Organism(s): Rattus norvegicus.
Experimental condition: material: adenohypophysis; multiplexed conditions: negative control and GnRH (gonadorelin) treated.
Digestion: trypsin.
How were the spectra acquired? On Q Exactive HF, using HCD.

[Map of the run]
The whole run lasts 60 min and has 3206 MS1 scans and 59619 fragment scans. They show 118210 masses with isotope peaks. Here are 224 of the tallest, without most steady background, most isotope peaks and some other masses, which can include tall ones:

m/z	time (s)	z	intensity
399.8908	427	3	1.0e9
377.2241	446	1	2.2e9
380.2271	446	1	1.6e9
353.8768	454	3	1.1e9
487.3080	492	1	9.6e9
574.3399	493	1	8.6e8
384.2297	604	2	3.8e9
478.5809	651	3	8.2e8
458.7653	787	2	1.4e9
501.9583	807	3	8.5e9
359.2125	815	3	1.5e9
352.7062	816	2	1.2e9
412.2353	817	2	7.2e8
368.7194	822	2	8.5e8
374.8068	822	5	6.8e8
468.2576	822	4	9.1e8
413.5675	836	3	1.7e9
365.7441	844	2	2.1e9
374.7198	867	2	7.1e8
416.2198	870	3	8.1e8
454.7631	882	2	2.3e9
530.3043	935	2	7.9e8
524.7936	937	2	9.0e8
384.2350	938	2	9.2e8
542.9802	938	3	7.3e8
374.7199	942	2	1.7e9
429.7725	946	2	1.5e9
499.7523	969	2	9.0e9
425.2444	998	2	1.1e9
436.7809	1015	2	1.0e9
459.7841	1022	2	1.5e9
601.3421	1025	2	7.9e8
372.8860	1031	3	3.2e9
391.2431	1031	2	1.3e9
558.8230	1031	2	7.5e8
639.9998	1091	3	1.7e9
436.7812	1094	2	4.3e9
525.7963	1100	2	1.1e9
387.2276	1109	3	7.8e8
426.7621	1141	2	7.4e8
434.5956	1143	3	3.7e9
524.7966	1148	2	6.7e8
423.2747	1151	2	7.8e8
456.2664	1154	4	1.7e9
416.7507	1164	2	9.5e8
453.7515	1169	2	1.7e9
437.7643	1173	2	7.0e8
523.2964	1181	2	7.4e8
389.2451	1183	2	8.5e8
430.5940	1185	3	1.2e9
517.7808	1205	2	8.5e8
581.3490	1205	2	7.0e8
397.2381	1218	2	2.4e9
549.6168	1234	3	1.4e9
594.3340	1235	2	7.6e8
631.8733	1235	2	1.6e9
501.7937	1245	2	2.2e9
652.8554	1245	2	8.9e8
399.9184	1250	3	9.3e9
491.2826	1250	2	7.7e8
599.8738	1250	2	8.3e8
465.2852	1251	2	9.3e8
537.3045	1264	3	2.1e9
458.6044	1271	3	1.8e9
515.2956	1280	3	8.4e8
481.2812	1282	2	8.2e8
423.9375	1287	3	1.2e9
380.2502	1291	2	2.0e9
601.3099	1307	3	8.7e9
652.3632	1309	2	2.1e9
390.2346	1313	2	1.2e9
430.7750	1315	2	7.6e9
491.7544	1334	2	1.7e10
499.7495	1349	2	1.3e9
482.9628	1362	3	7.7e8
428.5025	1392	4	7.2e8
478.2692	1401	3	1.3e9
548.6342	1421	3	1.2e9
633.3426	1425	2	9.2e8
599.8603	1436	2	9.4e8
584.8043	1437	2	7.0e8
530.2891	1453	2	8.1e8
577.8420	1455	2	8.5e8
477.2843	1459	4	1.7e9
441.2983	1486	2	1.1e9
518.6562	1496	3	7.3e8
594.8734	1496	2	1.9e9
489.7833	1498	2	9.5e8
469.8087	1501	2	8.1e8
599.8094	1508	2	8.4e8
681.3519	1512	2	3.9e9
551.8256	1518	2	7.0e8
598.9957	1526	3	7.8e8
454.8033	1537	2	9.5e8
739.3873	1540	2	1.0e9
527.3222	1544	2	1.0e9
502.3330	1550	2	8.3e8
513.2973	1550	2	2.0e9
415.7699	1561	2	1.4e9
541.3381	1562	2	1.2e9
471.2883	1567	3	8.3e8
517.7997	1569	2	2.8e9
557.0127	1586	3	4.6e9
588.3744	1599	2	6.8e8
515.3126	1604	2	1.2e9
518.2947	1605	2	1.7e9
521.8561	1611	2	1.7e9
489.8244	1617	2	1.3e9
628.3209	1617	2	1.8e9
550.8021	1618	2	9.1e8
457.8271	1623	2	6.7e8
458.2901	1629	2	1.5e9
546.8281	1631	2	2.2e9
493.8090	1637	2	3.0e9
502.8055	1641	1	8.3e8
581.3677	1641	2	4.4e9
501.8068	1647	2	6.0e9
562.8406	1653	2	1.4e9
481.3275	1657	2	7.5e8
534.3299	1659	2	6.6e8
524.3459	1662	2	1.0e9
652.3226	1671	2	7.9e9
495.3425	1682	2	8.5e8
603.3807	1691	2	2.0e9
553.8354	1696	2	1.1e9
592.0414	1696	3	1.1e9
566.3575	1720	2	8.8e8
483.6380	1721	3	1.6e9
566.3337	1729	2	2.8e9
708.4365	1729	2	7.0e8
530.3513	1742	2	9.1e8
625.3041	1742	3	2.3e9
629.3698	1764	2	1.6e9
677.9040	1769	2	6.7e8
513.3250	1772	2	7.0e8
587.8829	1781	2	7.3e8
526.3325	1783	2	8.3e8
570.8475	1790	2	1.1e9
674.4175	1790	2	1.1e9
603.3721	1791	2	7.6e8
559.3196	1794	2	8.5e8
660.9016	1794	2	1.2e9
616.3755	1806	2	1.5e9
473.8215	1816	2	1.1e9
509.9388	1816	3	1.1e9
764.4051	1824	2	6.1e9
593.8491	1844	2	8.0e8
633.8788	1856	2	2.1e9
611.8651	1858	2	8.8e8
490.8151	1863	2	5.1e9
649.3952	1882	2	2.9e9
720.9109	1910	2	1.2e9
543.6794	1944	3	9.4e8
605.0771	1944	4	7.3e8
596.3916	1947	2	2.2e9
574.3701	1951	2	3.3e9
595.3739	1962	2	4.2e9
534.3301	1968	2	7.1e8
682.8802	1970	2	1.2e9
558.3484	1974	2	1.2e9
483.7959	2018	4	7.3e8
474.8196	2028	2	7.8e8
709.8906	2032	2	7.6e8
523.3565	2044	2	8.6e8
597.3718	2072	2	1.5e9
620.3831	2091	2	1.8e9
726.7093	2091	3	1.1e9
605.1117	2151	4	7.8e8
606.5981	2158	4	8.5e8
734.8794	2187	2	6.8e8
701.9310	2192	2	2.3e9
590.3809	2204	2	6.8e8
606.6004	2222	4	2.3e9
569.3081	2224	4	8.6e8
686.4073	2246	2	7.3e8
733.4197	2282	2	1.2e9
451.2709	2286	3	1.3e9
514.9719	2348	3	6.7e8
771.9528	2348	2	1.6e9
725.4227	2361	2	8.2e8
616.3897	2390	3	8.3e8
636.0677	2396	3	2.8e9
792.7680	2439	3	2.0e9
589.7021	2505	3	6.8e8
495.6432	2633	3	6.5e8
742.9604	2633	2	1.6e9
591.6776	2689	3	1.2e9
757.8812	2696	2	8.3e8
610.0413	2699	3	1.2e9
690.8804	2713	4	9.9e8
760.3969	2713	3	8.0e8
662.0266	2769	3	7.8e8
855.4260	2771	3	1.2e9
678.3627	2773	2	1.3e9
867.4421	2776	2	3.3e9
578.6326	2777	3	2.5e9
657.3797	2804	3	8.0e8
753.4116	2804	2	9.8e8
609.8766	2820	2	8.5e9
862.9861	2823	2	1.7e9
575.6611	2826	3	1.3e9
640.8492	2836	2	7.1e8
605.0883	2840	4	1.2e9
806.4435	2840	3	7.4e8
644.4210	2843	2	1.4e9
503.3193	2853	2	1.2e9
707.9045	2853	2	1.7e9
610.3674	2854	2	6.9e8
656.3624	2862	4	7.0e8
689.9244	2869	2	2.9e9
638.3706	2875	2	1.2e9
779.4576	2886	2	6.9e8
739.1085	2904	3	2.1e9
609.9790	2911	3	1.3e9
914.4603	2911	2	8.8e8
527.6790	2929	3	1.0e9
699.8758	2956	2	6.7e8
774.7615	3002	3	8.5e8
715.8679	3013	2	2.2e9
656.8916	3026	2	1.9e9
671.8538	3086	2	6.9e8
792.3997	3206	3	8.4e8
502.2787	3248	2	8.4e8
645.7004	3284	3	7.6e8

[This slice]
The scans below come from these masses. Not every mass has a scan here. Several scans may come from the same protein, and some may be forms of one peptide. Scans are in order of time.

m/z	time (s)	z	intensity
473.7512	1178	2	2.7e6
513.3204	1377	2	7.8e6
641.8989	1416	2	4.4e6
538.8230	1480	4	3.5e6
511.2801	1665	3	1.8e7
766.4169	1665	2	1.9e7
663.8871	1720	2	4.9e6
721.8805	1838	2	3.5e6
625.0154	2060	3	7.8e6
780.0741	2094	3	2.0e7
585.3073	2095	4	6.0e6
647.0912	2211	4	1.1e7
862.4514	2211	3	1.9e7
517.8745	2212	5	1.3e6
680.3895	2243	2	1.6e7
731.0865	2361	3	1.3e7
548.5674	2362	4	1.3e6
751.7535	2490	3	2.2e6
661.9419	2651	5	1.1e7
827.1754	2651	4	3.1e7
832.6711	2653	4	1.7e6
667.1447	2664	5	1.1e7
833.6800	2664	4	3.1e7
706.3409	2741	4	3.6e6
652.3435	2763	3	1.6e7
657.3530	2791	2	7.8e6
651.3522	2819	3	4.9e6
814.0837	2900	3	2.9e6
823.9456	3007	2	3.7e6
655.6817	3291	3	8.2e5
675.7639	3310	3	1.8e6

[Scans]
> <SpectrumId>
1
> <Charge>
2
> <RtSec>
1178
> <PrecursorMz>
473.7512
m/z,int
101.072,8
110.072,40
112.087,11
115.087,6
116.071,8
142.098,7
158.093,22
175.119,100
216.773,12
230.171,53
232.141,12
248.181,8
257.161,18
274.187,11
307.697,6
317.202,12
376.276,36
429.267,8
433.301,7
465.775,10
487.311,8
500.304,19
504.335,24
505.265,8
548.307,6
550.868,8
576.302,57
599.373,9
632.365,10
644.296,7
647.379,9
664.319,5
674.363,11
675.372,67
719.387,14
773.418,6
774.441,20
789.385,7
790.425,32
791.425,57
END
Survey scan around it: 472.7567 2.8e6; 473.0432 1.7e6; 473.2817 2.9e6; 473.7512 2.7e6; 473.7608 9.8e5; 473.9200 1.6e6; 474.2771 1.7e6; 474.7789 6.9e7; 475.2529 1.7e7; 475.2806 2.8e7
Sequence: none found

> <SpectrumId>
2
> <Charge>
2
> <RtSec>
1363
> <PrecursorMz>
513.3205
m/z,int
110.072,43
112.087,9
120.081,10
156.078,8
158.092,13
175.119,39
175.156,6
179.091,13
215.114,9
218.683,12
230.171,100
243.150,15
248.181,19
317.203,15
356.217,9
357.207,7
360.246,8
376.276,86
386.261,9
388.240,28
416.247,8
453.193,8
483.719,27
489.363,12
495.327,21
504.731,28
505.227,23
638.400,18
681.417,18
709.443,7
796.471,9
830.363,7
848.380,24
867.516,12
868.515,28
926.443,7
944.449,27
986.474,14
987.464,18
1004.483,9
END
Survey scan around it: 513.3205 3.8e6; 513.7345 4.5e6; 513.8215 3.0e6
Sequence: (tmt)-SAPPVLGR
How sure: 99%
Lower-ranked matches: none
Interpreted peaks: imm(R-NH3) = 112.087 | y1-NH3 = 158.092 | y1 = 175.119 | y2-NH3 = 215.114 | whole tag = 230.171 | b1 = 317.203 | a2 = 360.246 | b2 = 388.240 | y6 = 638.400 | b5 = 681.417 | y7 = 709.443

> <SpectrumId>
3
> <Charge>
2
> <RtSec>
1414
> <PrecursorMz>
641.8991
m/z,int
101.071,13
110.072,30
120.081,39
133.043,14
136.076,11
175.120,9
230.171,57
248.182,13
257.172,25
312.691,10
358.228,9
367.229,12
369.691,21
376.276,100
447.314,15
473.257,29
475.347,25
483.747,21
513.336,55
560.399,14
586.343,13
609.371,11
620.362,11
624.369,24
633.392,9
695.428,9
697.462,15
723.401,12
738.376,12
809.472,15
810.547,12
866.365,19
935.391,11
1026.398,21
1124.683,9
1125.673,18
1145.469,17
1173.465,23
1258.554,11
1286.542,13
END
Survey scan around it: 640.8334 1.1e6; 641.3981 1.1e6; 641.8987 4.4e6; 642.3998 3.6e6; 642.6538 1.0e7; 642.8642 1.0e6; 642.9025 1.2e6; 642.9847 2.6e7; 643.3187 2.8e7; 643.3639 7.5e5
Sequence: (tmt)-QDIHLAK(tmt)
How sure: 99%
Lower-ranked matches: none
Interpreted peaks: imm(Q) = 101.071 | imm(H) = 110.072 | whole tag = 230.171 | b1 = 358.228 | y1 = 376.276 | y2 = 447.314 | b2 = 473.257 | y3 = 560.399 | b3 = 586.343 | p-NH3++ = 633.392 | y4 = 697.462 | b4 = 723.401 | y5 = 810.547

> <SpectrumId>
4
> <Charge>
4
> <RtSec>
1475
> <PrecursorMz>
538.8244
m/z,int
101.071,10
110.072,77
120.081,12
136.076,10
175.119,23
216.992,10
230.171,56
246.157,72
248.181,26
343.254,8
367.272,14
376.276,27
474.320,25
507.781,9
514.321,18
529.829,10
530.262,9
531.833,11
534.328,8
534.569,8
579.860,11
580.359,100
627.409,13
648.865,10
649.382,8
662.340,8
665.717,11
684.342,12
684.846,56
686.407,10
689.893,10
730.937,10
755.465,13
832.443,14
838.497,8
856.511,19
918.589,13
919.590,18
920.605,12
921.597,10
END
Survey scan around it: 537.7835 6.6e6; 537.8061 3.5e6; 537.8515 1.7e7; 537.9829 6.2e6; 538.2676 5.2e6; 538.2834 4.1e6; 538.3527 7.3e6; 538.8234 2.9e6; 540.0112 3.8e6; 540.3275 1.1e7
Sequence: (tmt)-GVQLQTHPN(deam)VDK(tmt)K(tmt)
How sure: 98%
Lower-ranked matches: none
Interpreted peaks: imm(Q) = 101.071 | imm(H) = 110.072 | whole tag = 230.171 | y2++ = 367.272 | y1 = 376.276 | y4++ = 474.320 | b3 = 514.321 | y5++ = 531.833 | p-NH3++++ = 534.569 | y6++ = 580.359 | b4 = 627.409 | b5 = 755.465 | b6-H2O = 838.497 | b6 = 856.511

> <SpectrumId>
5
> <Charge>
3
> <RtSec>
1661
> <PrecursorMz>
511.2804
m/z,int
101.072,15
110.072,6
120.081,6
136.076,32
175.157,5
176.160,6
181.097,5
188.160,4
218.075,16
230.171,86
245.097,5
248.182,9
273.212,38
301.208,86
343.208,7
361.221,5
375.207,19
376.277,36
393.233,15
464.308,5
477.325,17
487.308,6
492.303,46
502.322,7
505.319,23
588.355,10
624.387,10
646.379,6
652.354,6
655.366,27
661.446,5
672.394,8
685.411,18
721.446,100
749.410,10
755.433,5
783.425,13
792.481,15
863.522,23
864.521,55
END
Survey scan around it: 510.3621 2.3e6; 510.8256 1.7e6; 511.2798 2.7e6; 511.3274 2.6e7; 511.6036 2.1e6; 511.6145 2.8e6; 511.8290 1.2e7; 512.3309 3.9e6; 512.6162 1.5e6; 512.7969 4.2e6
Sequence: (tmt)-YVYQPM(ox)EK(tmt)
How sure: 99%
Lower-ranked matches: none
Interpreted peaks: imm(Q) = 101.072 | imm(Y) = 136.076 | whole tag = 230.171 | y4-CH4SO++ = 343.208 | y4++ = 375.207 | y1 = 376.277 | b1 = 393.233 | a2 = 464.308 | y2-H2O = 487.308 | b2 = 492.303 | y2 = 505.319 | y3-CH4SO = 588.355 | y3 = 652.354 | b3 = 655.366 | y4-CH4SO = 685.411 | y4 = 749.410 | a4 = 755.433 | b4 = 783.425

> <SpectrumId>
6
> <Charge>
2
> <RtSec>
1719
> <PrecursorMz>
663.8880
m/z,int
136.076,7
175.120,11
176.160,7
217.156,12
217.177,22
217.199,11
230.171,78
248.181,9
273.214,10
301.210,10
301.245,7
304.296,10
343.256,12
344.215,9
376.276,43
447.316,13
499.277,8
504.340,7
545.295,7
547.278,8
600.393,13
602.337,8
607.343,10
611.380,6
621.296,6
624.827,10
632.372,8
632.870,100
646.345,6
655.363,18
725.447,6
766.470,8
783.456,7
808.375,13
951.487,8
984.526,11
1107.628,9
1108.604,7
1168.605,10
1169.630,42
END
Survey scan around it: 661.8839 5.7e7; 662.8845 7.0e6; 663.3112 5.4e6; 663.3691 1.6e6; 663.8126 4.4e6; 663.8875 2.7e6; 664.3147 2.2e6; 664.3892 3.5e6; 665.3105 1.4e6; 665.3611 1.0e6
Sequence: (tmt)-ISGDSVYK(tmt)
How sure: 90%
Lower-ranked matches: none
Interpreted peaks: imm(Y) = 136.076 | whole tag = 230.171 | b1 = 343.256 | y1 = 376.276 | b4 = 602.337 | y4 = 725.447 | b7 = 951.487 | y7 = 984.526

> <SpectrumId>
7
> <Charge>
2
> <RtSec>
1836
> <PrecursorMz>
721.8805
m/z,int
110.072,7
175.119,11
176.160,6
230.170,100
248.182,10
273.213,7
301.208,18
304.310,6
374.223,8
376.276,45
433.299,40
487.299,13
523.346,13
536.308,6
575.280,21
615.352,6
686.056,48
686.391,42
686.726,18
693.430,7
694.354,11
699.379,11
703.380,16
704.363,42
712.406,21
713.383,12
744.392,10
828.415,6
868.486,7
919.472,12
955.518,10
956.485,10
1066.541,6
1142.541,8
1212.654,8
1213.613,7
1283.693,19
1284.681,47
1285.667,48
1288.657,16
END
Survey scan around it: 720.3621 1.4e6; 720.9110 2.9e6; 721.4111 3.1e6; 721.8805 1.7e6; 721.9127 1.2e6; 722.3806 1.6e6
Sequence: (tmt)-AWQEYC(cam)K(tmt)
How sure: 99%
Lower-ranked matches: none
Interpreted peaks: whole tag = 230.170 | a1 = 273.213 | b1 = 301.208 | y1 = 376.276 | y2 = 536.308 | b3 = 615.352 | y3 = 699.379 | b4 = 744.392 | y4 = 828.415 | y5 = 956.485 | y6 = 1142.541

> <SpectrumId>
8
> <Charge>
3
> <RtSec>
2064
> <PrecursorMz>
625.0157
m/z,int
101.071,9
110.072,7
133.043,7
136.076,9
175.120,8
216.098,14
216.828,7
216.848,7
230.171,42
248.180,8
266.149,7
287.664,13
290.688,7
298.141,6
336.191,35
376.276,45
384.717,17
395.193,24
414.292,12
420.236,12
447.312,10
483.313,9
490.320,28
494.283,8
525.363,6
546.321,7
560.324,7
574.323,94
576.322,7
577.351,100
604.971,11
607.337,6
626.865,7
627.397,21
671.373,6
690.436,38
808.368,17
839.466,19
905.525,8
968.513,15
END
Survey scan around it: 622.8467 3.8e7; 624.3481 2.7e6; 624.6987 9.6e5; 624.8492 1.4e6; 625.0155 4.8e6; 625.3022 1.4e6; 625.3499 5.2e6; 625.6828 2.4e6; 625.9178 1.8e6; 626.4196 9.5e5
Sequence: (tmt)-ALC(cam)PPAESQLSNK(tmt)
How sure: 99%
Lower-ranked matches: none
Interpreted peaks: imm(Q) = 101.071 | imm(C(cam)) = 133.043 | internal-SQ = 216.098 | whole tag = 230.171 | internal-PPA = 266.149 | internal-PAE = 298.141 | y1 = 376.276 | internal-PPAE = 395.193 | b2 = 414.292 | y2 = 490.320 | y3-NH3 = 560.324 | b3 = 574.323 | y3 = 577.351 | b4 = 671.373 | y4 = 690.436 | b6 = 839.466 | y6 = 905.525 | b7 = 968.513

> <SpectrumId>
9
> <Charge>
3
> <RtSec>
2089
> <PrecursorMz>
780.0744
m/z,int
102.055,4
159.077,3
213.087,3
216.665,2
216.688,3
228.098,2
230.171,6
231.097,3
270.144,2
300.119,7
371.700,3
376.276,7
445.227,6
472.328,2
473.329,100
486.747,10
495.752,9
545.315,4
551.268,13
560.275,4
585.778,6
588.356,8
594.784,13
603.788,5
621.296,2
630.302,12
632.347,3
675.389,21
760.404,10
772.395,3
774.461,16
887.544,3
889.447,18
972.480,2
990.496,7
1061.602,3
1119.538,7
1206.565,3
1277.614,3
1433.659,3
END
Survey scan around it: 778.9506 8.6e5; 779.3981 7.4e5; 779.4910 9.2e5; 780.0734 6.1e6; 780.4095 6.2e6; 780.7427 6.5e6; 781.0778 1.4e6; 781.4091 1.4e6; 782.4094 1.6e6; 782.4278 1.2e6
Sequence: (tmt)-VTDSQETESASSLVSDPK(tmt)
How sure: 99%
Lower-ranked matches: none
Interpreted peaks: imm(E) = 102.055 | internal-SA = 159.077 | internal-DP = 213.087 | whole tag = 230.171 | internal-ET = 231.097 | internal-SDP = 300.119 | y1 = 376.276 | y2 = 473.329 | b3 = 545.315 | y3 = 588.356 | b4 = 632.347 | y4 = 675.389 | b5 = 760.404 | y5 = 774.461 | y6 = 887.544 | b6 = 889.447 | b7-H2O = 972.480 | b7 = 990.496 | y8 = 1061.602 | b8 = 1119.538 | b9 = 1206.565 | b10 = 1277.614 | b12-H2O = 1433.659

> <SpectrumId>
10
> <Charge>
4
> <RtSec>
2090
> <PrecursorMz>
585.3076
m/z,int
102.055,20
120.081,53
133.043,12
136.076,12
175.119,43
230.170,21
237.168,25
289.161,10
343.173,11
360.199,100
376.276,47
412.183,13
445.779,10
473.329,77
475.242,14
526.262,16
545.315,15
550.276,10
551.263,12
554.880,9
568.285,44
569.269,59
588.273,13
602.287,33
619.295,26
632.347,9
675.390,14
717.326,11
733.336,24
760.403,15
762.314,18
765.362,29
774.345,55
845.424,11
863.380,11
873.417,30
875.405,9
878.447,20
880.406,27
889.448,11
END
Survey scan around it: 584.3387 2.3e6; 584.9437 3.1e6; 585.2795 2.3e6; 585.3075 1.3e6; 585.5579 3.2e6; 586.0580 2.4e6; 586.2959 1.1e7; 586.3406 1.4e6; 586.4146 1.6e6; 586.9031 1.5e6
The same neutral mass as scan 9, in a different charge state and at about the same time. Shared peaks include scan 9's b3, b4, b5, b6, y1, y2 and y4.
Sequence: (tmt)-VTDSQETESASSLVSDPK(tmt)
How sure: 90%
Lower-ranked matches: none
Interpreted peaks: imm(E) = 102.055 | whole tag = 230.170 | y2++ = 237.168 | y1 = 376.276 | y2 = 473.329 | b3 = 545.315 | b4 = 632.347 | y4 = 675.390 | b5 = 760.403 | y14-NH3++ = 845.424 | b6 = 889.448
Likely co-fragmented peptide: (tmt)-EDNEGVFNGSWGGR (3+), giving y1 = 175.119 | y3 = 289.161 | y4 = 475.242 | y6 = 619.295 | b4 = 717.326 | y7 = 733.336 | b5 = 774.345 | b6 = 873.417 | y8 = 880.406

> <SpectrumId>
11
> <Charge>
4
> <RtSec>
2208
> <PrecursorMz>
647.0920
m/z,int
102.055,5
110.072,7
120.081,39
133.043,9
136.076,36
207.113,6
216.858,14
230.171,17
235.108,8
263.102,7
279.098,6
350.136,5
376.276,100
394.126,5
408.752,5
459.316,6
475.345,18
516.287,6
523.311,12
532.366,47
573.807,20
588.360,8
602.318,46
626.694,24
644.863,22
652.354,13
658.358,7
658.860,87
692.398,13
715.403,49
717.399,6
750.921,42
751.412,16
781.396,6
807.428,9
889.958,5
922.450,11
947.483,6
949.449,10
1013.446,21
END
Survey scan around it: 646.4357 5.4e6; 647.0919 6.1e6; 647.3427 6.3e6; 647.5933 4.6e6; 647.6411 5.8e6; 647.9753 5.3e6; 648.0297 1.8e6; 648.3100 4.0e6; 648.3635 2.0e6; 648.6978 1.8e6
Sequence: (tmt)-DK(tmt)EAEDGIIAYDDC(cam)GVK(tmt)
How sure: 99%
Lower-ranked matches: none
Interpreted peaks: imm(E) = 102.055 | imm(C(cam)) = 133.043 | imm(Y) = 136.076 | internal-AY-CO = 207.113 | whole tag = 230.171 | internal-AY = 235.108 | internal-YD = 279.098 | internal-AYD = 350.136 | y1 = 376.276 | internal-YDD = 394.126 | y2 = 475.345 | y3 = 532.366 | b6++ = 573.807 | b7++ = 602.318 | b8++ = 658.860 | y4 = 692.398 | b9++ = 715.403 | b10++ = 750.921 | y5 = 807.428 | b12++ = 889.958 | y6 = 922.450 | b13++ = 947.483

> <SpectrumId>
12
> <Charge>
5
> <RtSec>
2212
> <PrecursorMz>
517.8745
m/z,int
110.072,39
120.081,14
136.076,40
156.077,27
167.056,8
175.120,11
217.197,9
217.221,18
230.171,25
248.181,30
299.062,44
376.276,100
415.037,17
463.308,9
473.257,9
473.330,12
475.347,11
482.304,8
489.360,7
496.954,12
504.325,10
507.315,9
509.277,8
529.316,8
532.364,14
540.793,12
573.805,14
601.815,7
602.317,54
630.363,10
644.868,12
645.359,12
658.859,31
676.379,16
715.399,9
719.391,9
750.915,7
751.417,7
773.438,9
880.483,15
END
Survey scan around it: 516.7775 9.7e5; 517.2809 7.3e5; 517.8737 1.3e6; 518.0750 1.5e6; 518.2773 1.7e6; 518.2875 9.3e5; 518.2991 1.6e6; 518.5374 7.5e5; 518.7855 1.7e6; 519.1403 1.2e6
The same neutral mass as scan 11, in a different charge state and at about the same time. The peaks in common include scan 11's b6++, b7++, b8++, b9++, b10++, y1, y2 and y3.
Sequence: (tmt)-DK(tmt)EAEDGIIAYDDC(cam)GVK(tmt)
How sure: 99%
Lower-ranked matches: none
Interpreted peaks: imm(Y) = 136.076 | whole tag = 230.171 | y1 = 376.276 | y2 = 475.347 | y3 = 532.364 | b6++ = 573.805 | b7++ = 602.317 | b8++ = 658.859 | b9++ = 715.399 | b10++ = 750.915 | b10++ iso1 = 751.417

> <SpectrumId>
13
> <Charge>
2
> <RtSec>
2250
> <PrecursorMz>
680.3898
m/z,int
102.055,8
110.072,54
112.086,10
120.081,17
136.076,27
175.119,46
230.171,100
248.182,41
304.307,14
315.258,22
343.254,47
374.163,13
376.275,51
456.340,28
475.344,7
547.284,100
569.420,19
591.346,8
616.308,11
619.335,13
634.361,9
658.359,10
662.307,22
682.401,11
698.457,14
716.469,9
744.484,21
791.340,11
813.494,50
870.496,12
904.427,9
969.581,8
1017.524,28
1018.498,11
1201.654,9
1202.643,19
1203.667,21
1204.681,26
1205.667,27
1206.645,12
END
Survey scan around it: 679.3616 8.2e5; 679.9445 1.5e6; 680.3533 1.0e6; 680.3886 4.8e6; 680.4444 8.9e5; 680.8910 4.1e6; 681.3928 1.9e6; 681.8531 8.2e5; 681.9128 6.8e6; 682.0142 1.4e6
Sequence: (tmt)-ILIEN(deam)GVSER
How sure: 99%
Lower-ranked matches: none
Interpreted peaks: imm(E) = 102.055 | imm(R-NH3) = 112.086 | y1 = 175.119 | whole tag = 230.171 | a1 = 315.258 | b1 = 343.254 | y3-NH3 = 374.163 | b2 = 456.340 | y5 = 547.284 | b3 = 569.420 | y6 = 662.307 | b4 = 698.457 | y7 = 791.340 | b5 = 813.494 | y8 = 904.427 | b7 = 969.581 | y9 = 1017.524

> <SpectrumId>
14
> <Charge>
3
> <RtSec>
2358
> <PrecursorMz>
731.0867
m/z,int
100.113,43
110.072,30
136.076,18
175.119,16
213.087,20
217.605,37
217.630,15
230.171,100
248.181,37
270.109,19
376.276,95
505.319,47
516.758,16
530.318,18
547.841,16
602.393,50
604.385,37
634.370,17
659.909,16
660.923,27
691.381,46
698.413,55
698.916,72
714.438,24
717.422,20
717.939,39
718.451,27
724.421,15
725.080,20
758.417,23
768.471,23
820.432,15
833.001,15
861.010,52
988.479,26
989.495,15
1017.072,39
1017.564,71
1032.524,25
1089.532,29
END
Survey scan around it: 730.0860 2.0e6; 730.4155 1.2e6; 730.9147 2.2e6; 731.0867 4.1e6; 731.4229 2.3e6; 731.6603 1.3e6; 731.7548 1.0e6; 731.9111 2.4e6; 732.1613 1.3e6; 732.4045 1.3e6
Sequence: (tmt)-SNVIDDDVEEIK(tmt)K(tmt)
How sure: 90%
Lower-ranked matches: none
Interpreted peaks: whole tag = 230.171 | y1 = 376.276 | b3 = 530.318 | y6++ = 602.393 | y7++ = 659.909 | y8++ = 717.422 | p-H2O+++ = 725.080 | b5 = 758.417 | b7 = 988.479

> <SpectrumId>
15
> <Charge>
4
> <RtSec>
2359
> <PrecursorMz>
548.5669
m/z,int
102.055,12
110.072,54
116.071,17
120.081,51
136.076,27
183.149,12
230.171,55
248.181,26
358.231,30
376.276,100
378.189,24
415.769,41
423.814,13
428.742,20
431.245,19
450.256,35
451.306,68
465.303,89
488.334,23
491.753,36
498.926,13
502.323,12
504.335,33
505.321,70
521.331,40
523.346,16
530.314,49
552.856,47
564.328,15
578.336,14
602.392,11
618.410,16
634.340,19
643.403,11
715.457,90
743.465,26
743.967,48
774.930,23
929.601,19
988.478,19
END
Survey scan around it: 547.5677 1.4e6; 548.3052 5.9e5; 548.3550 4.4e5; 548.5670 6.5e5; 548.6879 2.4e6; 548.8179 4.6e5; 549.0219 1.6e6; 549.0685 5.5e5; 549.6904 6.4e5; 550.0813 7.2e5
Same neutral mass as scan 14, in a different charge state and at about the same time. Recurring here: that scan's b3, b7, y1 and y6++.
Sequence: (tmt)-SNVIDDDVEEIK(tmt)K(tmt)
How sure: 99%
Lower-ranked matches: none
Interpreted peaks: imm(E) = 102.055 | whole tag = 230.171 | y1 = 376.276 | y3++ = 423.814 | b2 = 431.245 | y4++ = 488.334 | a3 = 502.323 | b3 = 530.314 | y5++ = 552.856 | y6++ = 602.392 | b4 = 643.403 | y9++ = 774.930 | b7 = 988.478

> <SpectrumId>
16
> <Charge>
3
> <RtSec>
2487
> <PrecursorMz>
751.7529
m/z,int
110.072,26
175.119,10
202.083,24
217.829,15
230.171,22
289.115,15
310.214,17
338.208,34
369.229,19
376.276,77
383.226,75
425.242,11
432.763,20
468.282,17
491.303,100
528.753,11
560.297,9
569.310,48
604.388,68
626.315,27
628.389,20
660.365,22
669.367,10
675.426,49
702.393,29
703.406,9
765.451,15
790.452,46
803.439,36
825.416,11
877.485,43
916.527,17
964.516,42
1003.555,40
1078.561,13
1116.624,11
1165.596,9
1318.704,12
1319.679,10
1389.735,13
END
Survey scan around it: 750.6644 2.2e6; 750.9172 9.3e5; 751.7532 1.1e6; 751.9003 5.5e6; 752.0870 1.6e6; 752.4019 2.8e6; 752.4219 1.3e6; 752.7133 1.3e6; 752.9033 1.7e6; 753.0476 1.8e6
Sequence: (tmt)-LVAN(deam)HVASDISLTGGSVVQR
How sure: 95%
Lower-ranked matches: none
Interpreted peaks: imm(H) = 110.072 | y1 = 175.119 | internal-GGS = 202.083 | whole tag = 230.171 | b5++ = 383.226 | b6++ = 432.763 | b7++ = 468.282 | b9-H2O++ = 560.297 | b9++ = 569.310 | b4 = 628.389 | b11-H2O++ = 660.365 | b11++ = 669.367 | y7 = 702.393 | b5 = 765.451 | y8 = 803.439 | y9 = 916.527 | y10 = 1003.555 | y11 = 1116.624 | y13 = 1318.704 | y14 = 1389.735

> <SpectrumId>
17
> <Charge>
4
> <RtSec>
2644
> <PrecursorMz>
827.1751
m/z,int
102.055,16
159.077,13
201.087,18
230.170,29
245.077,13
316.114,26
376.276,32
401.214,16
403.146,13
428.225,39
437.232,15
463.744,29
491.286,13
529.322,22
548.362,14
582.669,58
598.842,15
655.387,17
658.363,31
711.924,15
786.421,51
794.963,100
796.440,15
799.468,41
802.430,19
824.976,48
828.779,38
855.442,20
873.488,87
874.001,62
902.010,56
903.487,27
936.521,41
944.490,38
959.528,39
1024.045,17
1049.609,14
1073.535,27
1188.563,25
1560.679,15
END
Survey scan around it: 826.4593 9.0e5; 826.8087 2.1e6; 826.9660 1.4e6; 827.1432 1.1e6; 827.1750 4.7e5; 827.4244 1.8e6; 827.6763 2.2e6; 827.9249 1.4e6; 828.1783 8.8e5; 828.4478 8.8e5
Sequence: (tmt)-IGEEQSAEDAEDGPPELLFIHGGHTAK(tmt)
How sure: 99%
Lower-ranked matches: none
Interpreted peaks: imm(E) = 102.055 | internal-SA = 159.077 | internal-AE = 201.087 | whole tag = 230.170 | internal-ED = 245.077 | internal-GEE = 316.114 | y1 = 376.276 | internal-SAED = 403.146 | b3 = 529.322 | y3 = 548.362 | y14+++ = 582.669 | y9++ = 598.842 | y10++ = 655.387 | b4 = 658.363 | y11++ = 711.924 | b5 = 786.421 | y6 = 799.468 | y13++ = 824.976 | b6-H2O = 855.442 | y15++ = 902.010 | y7 = 936.521 | b7 = 944.490 | y16++ = 959.528 | y17++ = 1024.045 | y8 = 1049.609 | b8 = 1073.535 | b9 = 1188.563 | b13 = 1560.679

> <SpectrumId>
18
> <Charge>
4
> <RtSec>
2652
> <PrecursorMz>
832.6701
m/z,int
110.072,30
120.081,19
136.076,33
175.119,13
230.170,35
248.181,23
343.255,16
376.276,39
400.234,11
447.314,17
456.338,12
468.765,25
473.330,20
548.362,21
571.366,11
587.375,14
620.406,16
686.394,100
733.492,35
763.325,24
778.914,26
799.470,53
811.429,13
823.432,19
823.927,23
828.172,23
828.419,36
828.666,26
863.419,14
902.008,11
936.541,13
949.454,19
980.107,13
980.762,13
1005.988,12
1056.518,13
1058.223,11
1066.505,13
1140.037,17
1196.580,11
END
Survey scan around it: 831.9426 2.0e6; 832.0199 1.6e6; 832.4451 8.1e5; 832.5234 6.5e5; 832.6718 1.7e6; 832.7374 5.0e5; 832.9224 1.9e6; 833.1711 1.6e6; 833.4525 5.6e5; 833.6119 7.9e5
Sequence: (tmt)-IGEEQSAEDAEDGPPELLFIHGGHTAK(tmt), carrying a sodium ion in place of a proton (+21.982 Da) at an undetermined site
How sure: 40%
Lower-ranked matches: something else (60%)
Interpreted peaks: imm(H) = 110.072 | imm(F) = 120.081 | whole tag = 230.170 | b1 = 343.255 | y1 = 376.276 | y6++ = 400.234 | y2 = 447.314 | y7++ = 468.765 | y3 = 548.362 | y6 = 799.470 | p-H2O++++ = 828.172 | p-NH3++++ = 828.419 | p-NH3++++ iso1 = 828.666 | y15++ = 902.008

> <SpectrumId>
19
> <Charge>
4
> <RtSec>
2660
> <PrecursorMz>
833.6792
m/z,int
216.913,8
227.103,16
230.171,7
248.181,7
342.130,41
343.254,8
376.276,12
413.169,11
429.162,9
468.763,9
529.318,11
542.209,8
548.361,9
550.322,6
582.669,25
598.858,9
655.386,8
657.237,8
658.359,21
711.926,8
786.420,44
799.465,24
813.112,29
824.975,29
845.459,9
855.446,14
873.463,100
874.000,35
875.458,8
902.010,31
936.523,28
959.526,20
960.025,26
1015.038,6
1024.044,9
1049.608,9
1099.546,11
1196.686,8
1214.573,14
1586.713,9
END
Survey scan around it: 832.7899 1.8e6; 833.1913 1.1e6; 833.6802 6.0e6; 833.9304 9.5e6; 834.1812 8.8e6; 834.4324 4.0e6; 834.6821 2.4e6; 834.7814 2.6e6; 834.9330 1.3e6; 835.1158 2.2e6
Sequence: (tmt)-IGEEQSPEDAEDGPPELLFIHGGHTAK(tmt)
How sure: 99%
Lower-ranked matches: none
Interpreted peaks: internal-PE = 227.103 | whole tag = 230.171 | internal-PED = 342.130 | b1 = 343.254 | y1 = 376.276 | internal-PEDA = 413.169 | internal-SPED = 429.162 | y7++ = 468.763 | b3 = 529.318 | internal-PEDAE = 542.209 | y3 = 548.361 | y13+++ = 550.322 | y14+++ = 582.669 | y10++ = 655.386 | internal-PEDAED = 657.237 | b4 = 658.359 | y11++ = 711.926 | b5 = 786.420 | y6 = 799.465 | y13++ = 824.975 | b6-H2O = 855.446 | y15++ = 902.010 | y7 = 936.523 | y16++ = 959.526 | y16++ iso1 = 960.025 | y17-H2O++ = 1015.038 | y17++ = 1024.044 | y8 = 1049.608 | b8 = 1099.546 | y9 = 1196.686 | b9 = 1214.573 | b13 = 1586.713

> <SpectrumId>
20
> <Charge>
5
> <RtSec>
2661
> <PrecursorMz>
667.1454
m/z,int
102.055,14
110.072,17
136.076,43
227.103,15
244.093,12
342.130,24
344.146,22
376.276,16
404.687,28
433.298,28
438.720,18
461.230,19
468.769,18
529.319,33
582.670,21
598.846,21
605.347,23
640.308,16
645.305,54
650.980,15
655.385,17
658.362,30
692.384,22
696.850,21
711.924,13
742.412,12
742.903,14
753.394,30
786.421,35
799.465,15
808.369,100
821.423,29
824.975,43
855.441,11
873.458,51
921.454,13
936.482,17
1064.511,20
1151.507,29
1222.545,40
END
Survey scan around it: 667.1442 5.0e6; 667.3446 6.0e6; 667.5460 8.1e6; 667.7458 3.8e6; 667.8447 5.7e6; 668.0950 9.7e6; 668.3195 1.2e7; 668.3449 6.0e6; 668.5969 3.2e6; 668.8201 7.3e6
Same neutral mass as scan 19, in a different charge state and at about the same time. The peaks in common include that scan's b5, y1, y6, y7++, y10++, y11++, y13++ and y14+++.
Sequence: (tmt)-IGEEQSPEDAEDGPPELLFIHGGHTAK(tmt)
How sure: 90%
Lower-ranked matches: none
Interpreted peaks: imm(E) = 102.055 | imm(H) = 110.072 | internal-PED = 342.130 | y1 = 376.276 | y7++ = 468.769 | b3 = 529.319 | y14+++ = 582.670 | y9++ = 598.846 | y10++ = 655.385 | b4 = 658.362 | y11++ = 711.924 | b5 = 786.421 | y6 = 799.465 | y13++ = 824.975 | b6-H2O = 855.441 | b6 = 873.458

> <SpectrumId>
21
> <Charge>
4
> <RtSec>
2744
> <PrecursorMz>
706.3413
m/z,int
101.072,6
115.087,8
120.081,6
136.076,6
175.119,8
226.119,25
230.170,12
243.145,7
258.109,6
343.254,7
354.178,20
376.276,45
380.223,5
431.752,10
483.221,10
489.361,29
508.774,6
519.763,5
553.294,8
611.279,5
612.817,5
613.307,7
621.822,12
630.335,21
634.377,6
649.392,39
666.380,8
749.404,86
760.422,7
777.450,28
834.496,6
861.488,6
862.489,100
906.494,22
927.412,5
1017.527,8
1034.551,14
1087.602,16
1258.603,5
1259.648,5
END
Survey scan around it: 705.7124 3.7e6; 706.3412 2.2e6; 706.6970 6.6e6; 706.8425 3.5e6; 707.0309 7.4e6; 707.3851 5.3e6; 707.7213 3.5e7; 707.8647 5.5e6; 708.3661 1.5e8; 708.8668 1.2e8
Sequence: (tmt)-HGEIITVLDDSDANWWEGENHR
How sure: 60%
Lower-ranked matches: something else (40%)
Interpreted peaks: y1 = 175.119 | whole tag = 230.170 | b6-H2O++ = 431.752 | b3 = 553.294 | b4 = 666.380 | b6-H2O = 862.489 | y7 = 927.412

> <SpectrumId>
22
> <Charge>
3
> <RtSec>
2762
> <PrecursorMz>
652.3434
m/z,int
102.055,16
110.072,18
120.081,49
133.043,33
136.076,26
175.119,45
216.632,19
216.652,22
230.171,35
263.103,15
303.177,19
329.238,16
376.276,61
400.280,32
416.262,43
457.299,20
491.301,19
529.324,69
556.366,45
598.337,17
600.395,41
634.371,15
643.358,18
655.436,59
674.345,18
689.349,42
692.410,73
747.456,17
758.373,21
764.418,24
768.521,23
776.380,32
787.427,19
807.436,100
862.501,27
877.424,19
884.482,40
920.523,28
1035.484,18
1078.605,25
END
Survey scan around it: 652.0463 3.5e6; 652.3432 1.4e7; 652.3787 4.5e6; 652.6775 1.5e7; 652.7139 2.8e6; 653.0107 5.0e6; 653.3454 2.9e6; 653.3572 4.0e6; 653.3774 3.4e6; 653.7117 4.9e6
Sequence: (tmt)-VAEC(cam)STGTLDYILQR
How sure: 99%
Lower-ranked matches: none
Interpreted peaks: imm(E) = 102.055 | imm(C(cam)) = 133.043 | imm(Y) = 136.076 | y1 = 175.119 | whole tag = 230.171 | y2 = 303.177 | b1 = 329.238 | b2 = 400.280 | y3 = 416.262 | b3 = 529.324 | b4 = 689.349 | y5 = 692.410 | b5-H2O = 758.373 | b5 = 776.380 | y6 = 807.436 | b6 = 877.424 | y7 = 920.523 | b8 = 1035.484 | y9 = 1078.605

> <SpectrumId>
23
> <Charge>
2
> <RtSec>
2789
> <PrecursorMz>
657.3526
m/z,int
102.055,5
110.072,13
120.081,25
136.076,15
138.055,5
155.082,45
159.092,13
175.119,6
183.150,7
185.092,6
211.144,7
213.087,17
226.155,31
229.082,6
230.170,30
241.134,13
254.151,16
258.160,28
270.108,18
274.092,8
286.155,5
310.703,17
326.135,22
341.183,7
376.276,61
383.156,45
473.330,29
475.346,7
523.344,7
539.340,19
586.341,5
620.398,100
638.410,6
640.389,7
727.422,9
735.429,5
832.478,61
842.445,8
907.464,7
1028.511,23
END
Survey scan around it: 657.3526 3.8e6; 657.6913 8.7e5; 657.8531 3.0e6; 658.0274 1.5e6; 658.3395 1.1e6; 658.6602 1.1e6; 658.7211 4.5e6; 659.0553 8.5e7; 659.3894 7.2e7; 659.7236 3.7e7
Sequence: (ac)-ADPGVPDPFK(tmt)
How sure: 99%
Lower-ranked matches: none
Interpreted peaks: imm(F) = 120.081 | internal-PG = 155.082 | internal-DP-CO = 185.092 | internal-DP = 213.087 | b2 = 229.082 | whole tag = 230.170 | internal-PGV = 254.151 | internal-DPG = 270.108 | b3 = 326.135 | y1 = 376.276 | b4 = 383.156 | y2 = 523.344 | y3 = 620.398 | y4 = 735.429 | y5 = 832.478

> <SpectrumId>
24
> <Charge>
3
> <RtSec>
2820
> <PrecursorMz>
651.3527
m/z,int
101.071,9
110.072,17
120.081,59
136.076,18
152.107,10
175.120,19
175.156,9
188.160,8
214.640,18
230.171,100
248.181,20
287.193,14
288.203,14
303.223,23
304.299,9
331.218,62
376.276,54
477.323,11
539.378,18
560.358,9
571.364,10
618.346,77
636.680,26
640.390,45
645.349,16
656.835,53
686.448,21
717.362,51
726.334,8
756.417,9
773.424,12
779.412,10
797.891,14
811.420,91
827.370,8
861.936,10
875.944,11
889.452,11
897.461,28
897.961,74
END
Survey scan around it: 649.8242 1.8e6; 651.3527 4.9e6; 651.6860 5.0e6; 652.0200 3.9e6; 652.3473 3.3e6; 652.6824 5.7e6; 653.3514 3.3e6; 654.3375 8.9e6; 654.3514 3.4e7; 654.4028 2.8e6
Sequence: (tmt)-TPSSDVLVFDYTK(tmt) plus a sodium ion in place of a proton (+21.982 Da), site not determined
How sure: 40%
Lower-ranked matches: something else (60%)
Interpreted peaks: imm(F) = 120.081 | imm(Y) = 136.076 | whole tag = 230.171 | a1 = 303.223 | b1 = 331.218 | y1 = 376.276 | y2 = 477.323 | y8++ = 618.346 | y3 = 640.390 | p-H2O+++ = 645.349 | b5 = 717.362 | y12++ = 811.420

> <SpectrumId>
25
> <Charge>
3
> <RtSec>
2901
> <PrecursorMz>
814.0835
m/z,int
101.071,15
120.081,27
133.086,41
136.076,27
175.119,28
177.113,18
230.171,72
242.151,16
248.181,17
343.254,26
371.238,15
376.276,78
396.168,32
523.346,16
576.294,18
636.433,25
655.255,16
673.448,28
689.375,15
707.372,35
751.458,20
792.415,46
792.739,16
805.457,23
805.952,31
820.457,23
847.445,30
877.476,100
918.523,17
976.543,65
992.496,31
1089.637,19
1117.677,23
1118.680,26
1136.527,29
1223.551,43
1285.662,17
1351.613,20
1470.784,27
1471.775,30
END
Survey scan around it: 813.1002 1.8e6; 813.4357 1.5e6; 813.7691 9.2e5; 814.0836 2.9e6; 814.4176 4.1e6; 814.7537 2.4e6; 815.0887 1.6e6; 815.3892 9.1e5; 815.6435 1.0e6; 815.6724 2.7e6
Sequence: (tmt)-YWAGIGVLQSC(cam)ESALTHYR
How sure: 99%
Lower-ranked matches: none
Interpreted peaks: imm(Q) = 101.071 | imm(Y) = 136.076 | y1 = 175.119 | whole tag = 230.171 | internal-AGI = 242.151 | y4 = 576.294 | y5 = 689.375 | b4 = 707.372 | b5 = 820.457 | y7 = 847.445 | b6 = 877.476 | b7 = 976.543 | b8 = 1089.637 | y9 = 1136.527 | y10 = 1223.551 | y11 = 1351.613

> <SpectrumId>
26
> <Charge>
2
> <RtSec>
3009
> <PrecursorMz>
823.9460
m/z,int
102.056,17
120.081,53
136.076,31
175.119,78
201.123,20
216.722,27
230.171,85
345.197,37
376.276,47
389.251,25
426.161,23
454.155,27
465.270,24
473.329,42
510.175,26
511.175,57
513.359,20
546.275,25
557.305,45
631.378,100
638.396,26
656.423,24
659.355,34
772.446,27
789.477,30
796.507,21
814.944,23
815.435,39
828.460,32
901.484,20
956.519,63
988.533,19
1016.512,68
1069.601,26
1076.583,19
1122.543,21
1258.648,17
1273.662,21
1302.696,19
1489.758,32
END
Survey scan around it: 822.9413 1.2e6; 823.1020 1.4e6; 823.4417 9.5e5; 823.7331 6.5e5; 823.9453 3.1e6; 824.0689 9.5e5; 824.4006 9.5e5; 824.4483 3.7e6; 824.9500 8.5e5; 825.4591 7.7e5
Sequence: (tmt)-N(deam)SNILEDLETLR
How sure: 99%
Lower-ranked matches: none
Interpreted peaks: imm(E) = 102.056 | y1 = 175.119 | whole tag = 230.171 | b1 = 345.197 | y3 = 389.251 | b3 = 546.275 | y5 = 631.378 | b4 = 659.355 | b5 = 772.446 | p-H2O++ = 814.944 | p-NH3++ = 815.435 | b6 = 901.484 | y8 = 988.533 | b7 = 1016.512 | b9 = 1258.648 | y11 = 1302.696

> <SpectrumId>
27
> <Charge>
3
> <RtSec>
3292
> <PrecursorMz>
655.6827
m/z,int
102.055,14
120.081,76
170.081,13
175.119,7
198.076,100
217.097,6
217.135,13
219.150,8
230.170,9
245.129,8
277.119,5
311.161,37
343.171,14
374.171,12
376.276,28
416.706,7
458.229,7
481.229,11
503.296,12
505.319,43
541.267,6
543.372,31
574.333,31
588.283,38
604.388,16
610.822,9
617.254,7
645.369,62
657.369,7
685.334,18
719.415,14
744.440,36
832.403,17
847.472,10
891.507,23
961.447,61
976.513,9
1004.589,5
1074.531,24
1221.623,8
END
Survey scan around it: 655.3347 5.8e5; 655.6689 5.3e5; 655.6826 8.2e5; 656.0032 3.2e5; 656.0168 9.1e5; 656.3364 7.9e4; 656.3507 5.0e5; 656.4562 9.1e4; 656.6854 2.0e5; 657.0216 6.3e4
Sequence: (tmt)-QDDPFELFVAATNIR
How sure: 99%
Lower-ranked matches: none
Interpreted peaks: imm(E) = 102.055 | imm(F) = 120.081 | y1 = 175.119 | internal-PF-CO = 217.135 | whole tag = 230.170 | internal-PF = 245.129 | internal-FE = 277.119 | internal-PFE = 374.171 | y4 = 503.296 | y5 = 574.333 | b3 = 588.283 | y6 = 645.369 | b4 = 685.334 | y7 = 744.440 | b5 = 832.403 | y8 = 891.507 | b6 = 961.447 | y9 = 1004.589 | b7 = 1074.531

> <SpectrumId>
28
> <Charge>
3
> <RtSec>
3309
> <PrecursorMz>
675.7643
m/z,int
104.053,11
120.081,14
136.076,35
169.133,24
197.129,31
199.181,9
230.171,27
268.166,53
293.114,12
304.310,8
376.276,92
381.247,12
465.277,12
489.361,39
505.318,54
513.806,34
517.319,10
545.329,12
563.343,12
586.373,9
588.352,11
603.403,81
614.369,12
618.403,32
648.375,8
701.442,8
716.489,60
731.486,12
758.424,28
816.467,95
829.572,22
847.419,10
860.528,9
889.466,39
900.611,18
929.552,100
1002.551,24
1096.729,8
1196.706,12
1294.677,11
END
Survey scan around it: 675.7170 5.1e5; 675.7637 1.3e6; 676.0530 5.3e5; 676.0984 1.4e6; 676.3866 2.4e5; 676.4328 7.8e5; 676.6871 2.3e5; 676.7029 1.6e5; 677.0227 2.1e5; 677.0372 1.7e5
Sequence: (tmt)-AVTSLDLPVAIINLK(tmt)
How sure: 99%
Lower-ranked matches: none
Interpreted peaks: internal-PV-CO = 169.133 | internal-PV = 197.129 | whole tag = 230.171 | internal-PVA = 268.166 | y1 = 376.276 | internal-LPVA = 381.247 | y2 = 489.361 | y3-NH3 = 586.373 | b4 = 588.352 | y3 = 603.403 | b5 = 701.442 | y4 = 716.489 | b6 = 816.467 | y5 = 829.572 | y6 = 900.611 | b7 = 929.552 | y8 = 1096.729 | b10 = 1196.706
Likely co-fragmented peptide: (tmt)-EGLGTAMLYELIEK(tmt) (3+), giving y2 = 505.318 | y3 = 618.403 | y4 = 731.486 | b6 = 758.424 | y5 = 860.528 | b7 = 889.466 | b8 = 1002.551

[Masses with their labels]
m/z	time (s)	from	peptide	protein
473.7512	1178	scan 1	unlabelled	-
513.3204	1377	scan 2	(tmt)-SAPPVLGR	Nat10
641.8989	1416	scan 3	(tmt)-QDIHLAK(tmt)	Sel1l
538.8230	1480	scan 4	(tmt)-GVQLQTHPN(deam)VDK(tmt)K(tmt)	Arcn1
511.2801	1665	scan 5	(tmt)-YVYQPM(ox)EK(tmt)	Arcn1
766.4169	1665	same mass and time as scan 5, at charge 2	(tmt)-YVYQPM(ox)EK(tmt)	Arcn1
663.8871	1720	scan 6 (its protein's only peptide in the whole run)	(tmt)-ISGDSVYK(tmt)	Mtrf1 (rests on one peptide)
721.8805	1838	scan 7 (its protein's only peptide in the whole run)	(tmt)-AWQEYC(cam)K(tmt)	Tm7sf2 (rests on one peptide)
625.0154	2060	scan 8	(tmt)-ALC(cam)PPAESQLSNK(tmt)	Stam2
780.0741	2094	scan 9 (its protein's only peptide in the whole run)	(tmt)-VTDSQETESASSLVSDPK(tmt)	Ttc1 (rests on one peptide)
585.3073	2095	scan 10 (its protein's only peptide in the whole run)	(tmt)-VTDSQETESASSLVSDPK(tmt)	Ttc1 (rests on one peptide)
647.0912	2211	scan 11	(tmt)-DK(tmt)EAEDGIIAYDDC(cam)GVK(tmt)	Csde1
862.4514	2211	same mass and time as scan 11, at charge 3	(tmt)-DK(tmt)EAEDGIIAYDDC(cam)GVK(tmt)	Csde1
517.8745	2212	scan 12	(tmt)-DK(tmt)EAEDGIIAYDDC(cam)GVK(tmt)	Csde1
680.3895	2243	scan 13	(tmt)-ILIEN(deam)GVSER	Nat10
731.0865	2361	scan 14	(tmt)-SNVIDDDVEEIK(tmt)K(tmt)	Stam2
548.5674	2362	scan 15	(tmt)-SNVIDDDVEEIK(tmt)K(tmt)	Stam2
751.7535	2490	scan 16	(tmt)-LVAN(deam)HVASDISLTGGSVVQR	Sel1l
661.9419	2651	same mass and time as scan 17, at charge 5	(tmt)-IGEEQSAEDAEDGPPELLFIHGGHTAK(tmt)	Rbbp7
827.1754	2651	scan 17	(tmt)-IGEEQSAEDAEDGPPELLFIHGGHTAK(tmt)	Rbbp7
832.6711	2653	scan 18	(tmt)-IGEEQSAEDAEDGPPELLFIHGGHTAK(tmt) with a sodium ion in place of a proton (+21.982 Da) (unlocalised) (only a guess)	Rbbp7, if the peptide is right
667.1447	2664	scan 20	(tmt)-IGEEQSPEDAEDGPPELLFIHGGHTAK(tmt)	a variant or close relative of Rbbp7
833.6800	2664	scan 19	(tmt)-IGEEQSPEDAEDGPPELLFIHGGHTAK(tmt)	a variant or close relative of Rbbp7
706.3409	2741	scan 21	(tmt)-HGEIITVLDDSDANWWEGENHR (uncertain)	Stam2, if the peptide is right
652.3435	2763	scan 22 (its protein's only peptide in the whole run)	(tmt)-VAEC(cam)STGTLDYILQR	Fto (rests on one peptide)
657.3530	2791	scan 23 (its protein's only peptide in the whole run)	(ac)-ADPGVPDPFK(tmt)	C5h1orf50 (rests on one peptide)
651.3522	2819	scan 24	(tmt)-TPSSDVLVFDYTK(tmt) + a sodium ion in place of a proton (+21.982 Da) (site open) (only a guess)	Rbbp7, if the peptide is right
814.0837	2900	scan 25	(tmt)-YWAGIGVLQSC(cam)ESALTHYR	Sel1l
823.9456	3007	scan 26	(tmt)-N(deam)SNILEDLETLR	Arcn1
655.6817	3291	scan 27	(tmt)-QDDPFELFVAATNIR	Nat10
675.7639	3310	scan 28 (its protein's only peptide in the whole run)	(tmt)-AVTSLDLPVAIINLK(tmt)	Tyw1 (rests on one peptide)

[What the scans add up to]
- Scans 2, 13 and 27: 3 peptides of RNA cytidine acetyltransferase (Nat10, A6HNS0). These scans cover residues 12-21, 89-103 and 803-810 of its 1024 residues.
- Scans 3, 16 and 25: 3 peptides of Protein sel-1 homolog 1 (Sel1l, Q80Z70). These scans cover residues 301-339 and 682-688 of its 794 residues.
- Scans 4, 5 and 26: 3 peptides of Coatomer subunit delta (Arcn1, Q66H80). These scans cover residues 56-63, 73-84 and 324-336 of its 511 residues.
- Scans 8, 14 and 15: 2 peptides of Signal transducing adapter molecule 2 (Stam2, Q5XHY7). These scans cover residues 190-202 and 272-284 of its 523 residues. Scan 21 may belong here too.
- Scans 17, 19 and 20: 2 peptides of Histone-binding protein RBBP7 (Rbbp7, Q71UF4) or of its close relatives. Scans 18 and 24 may belong here too.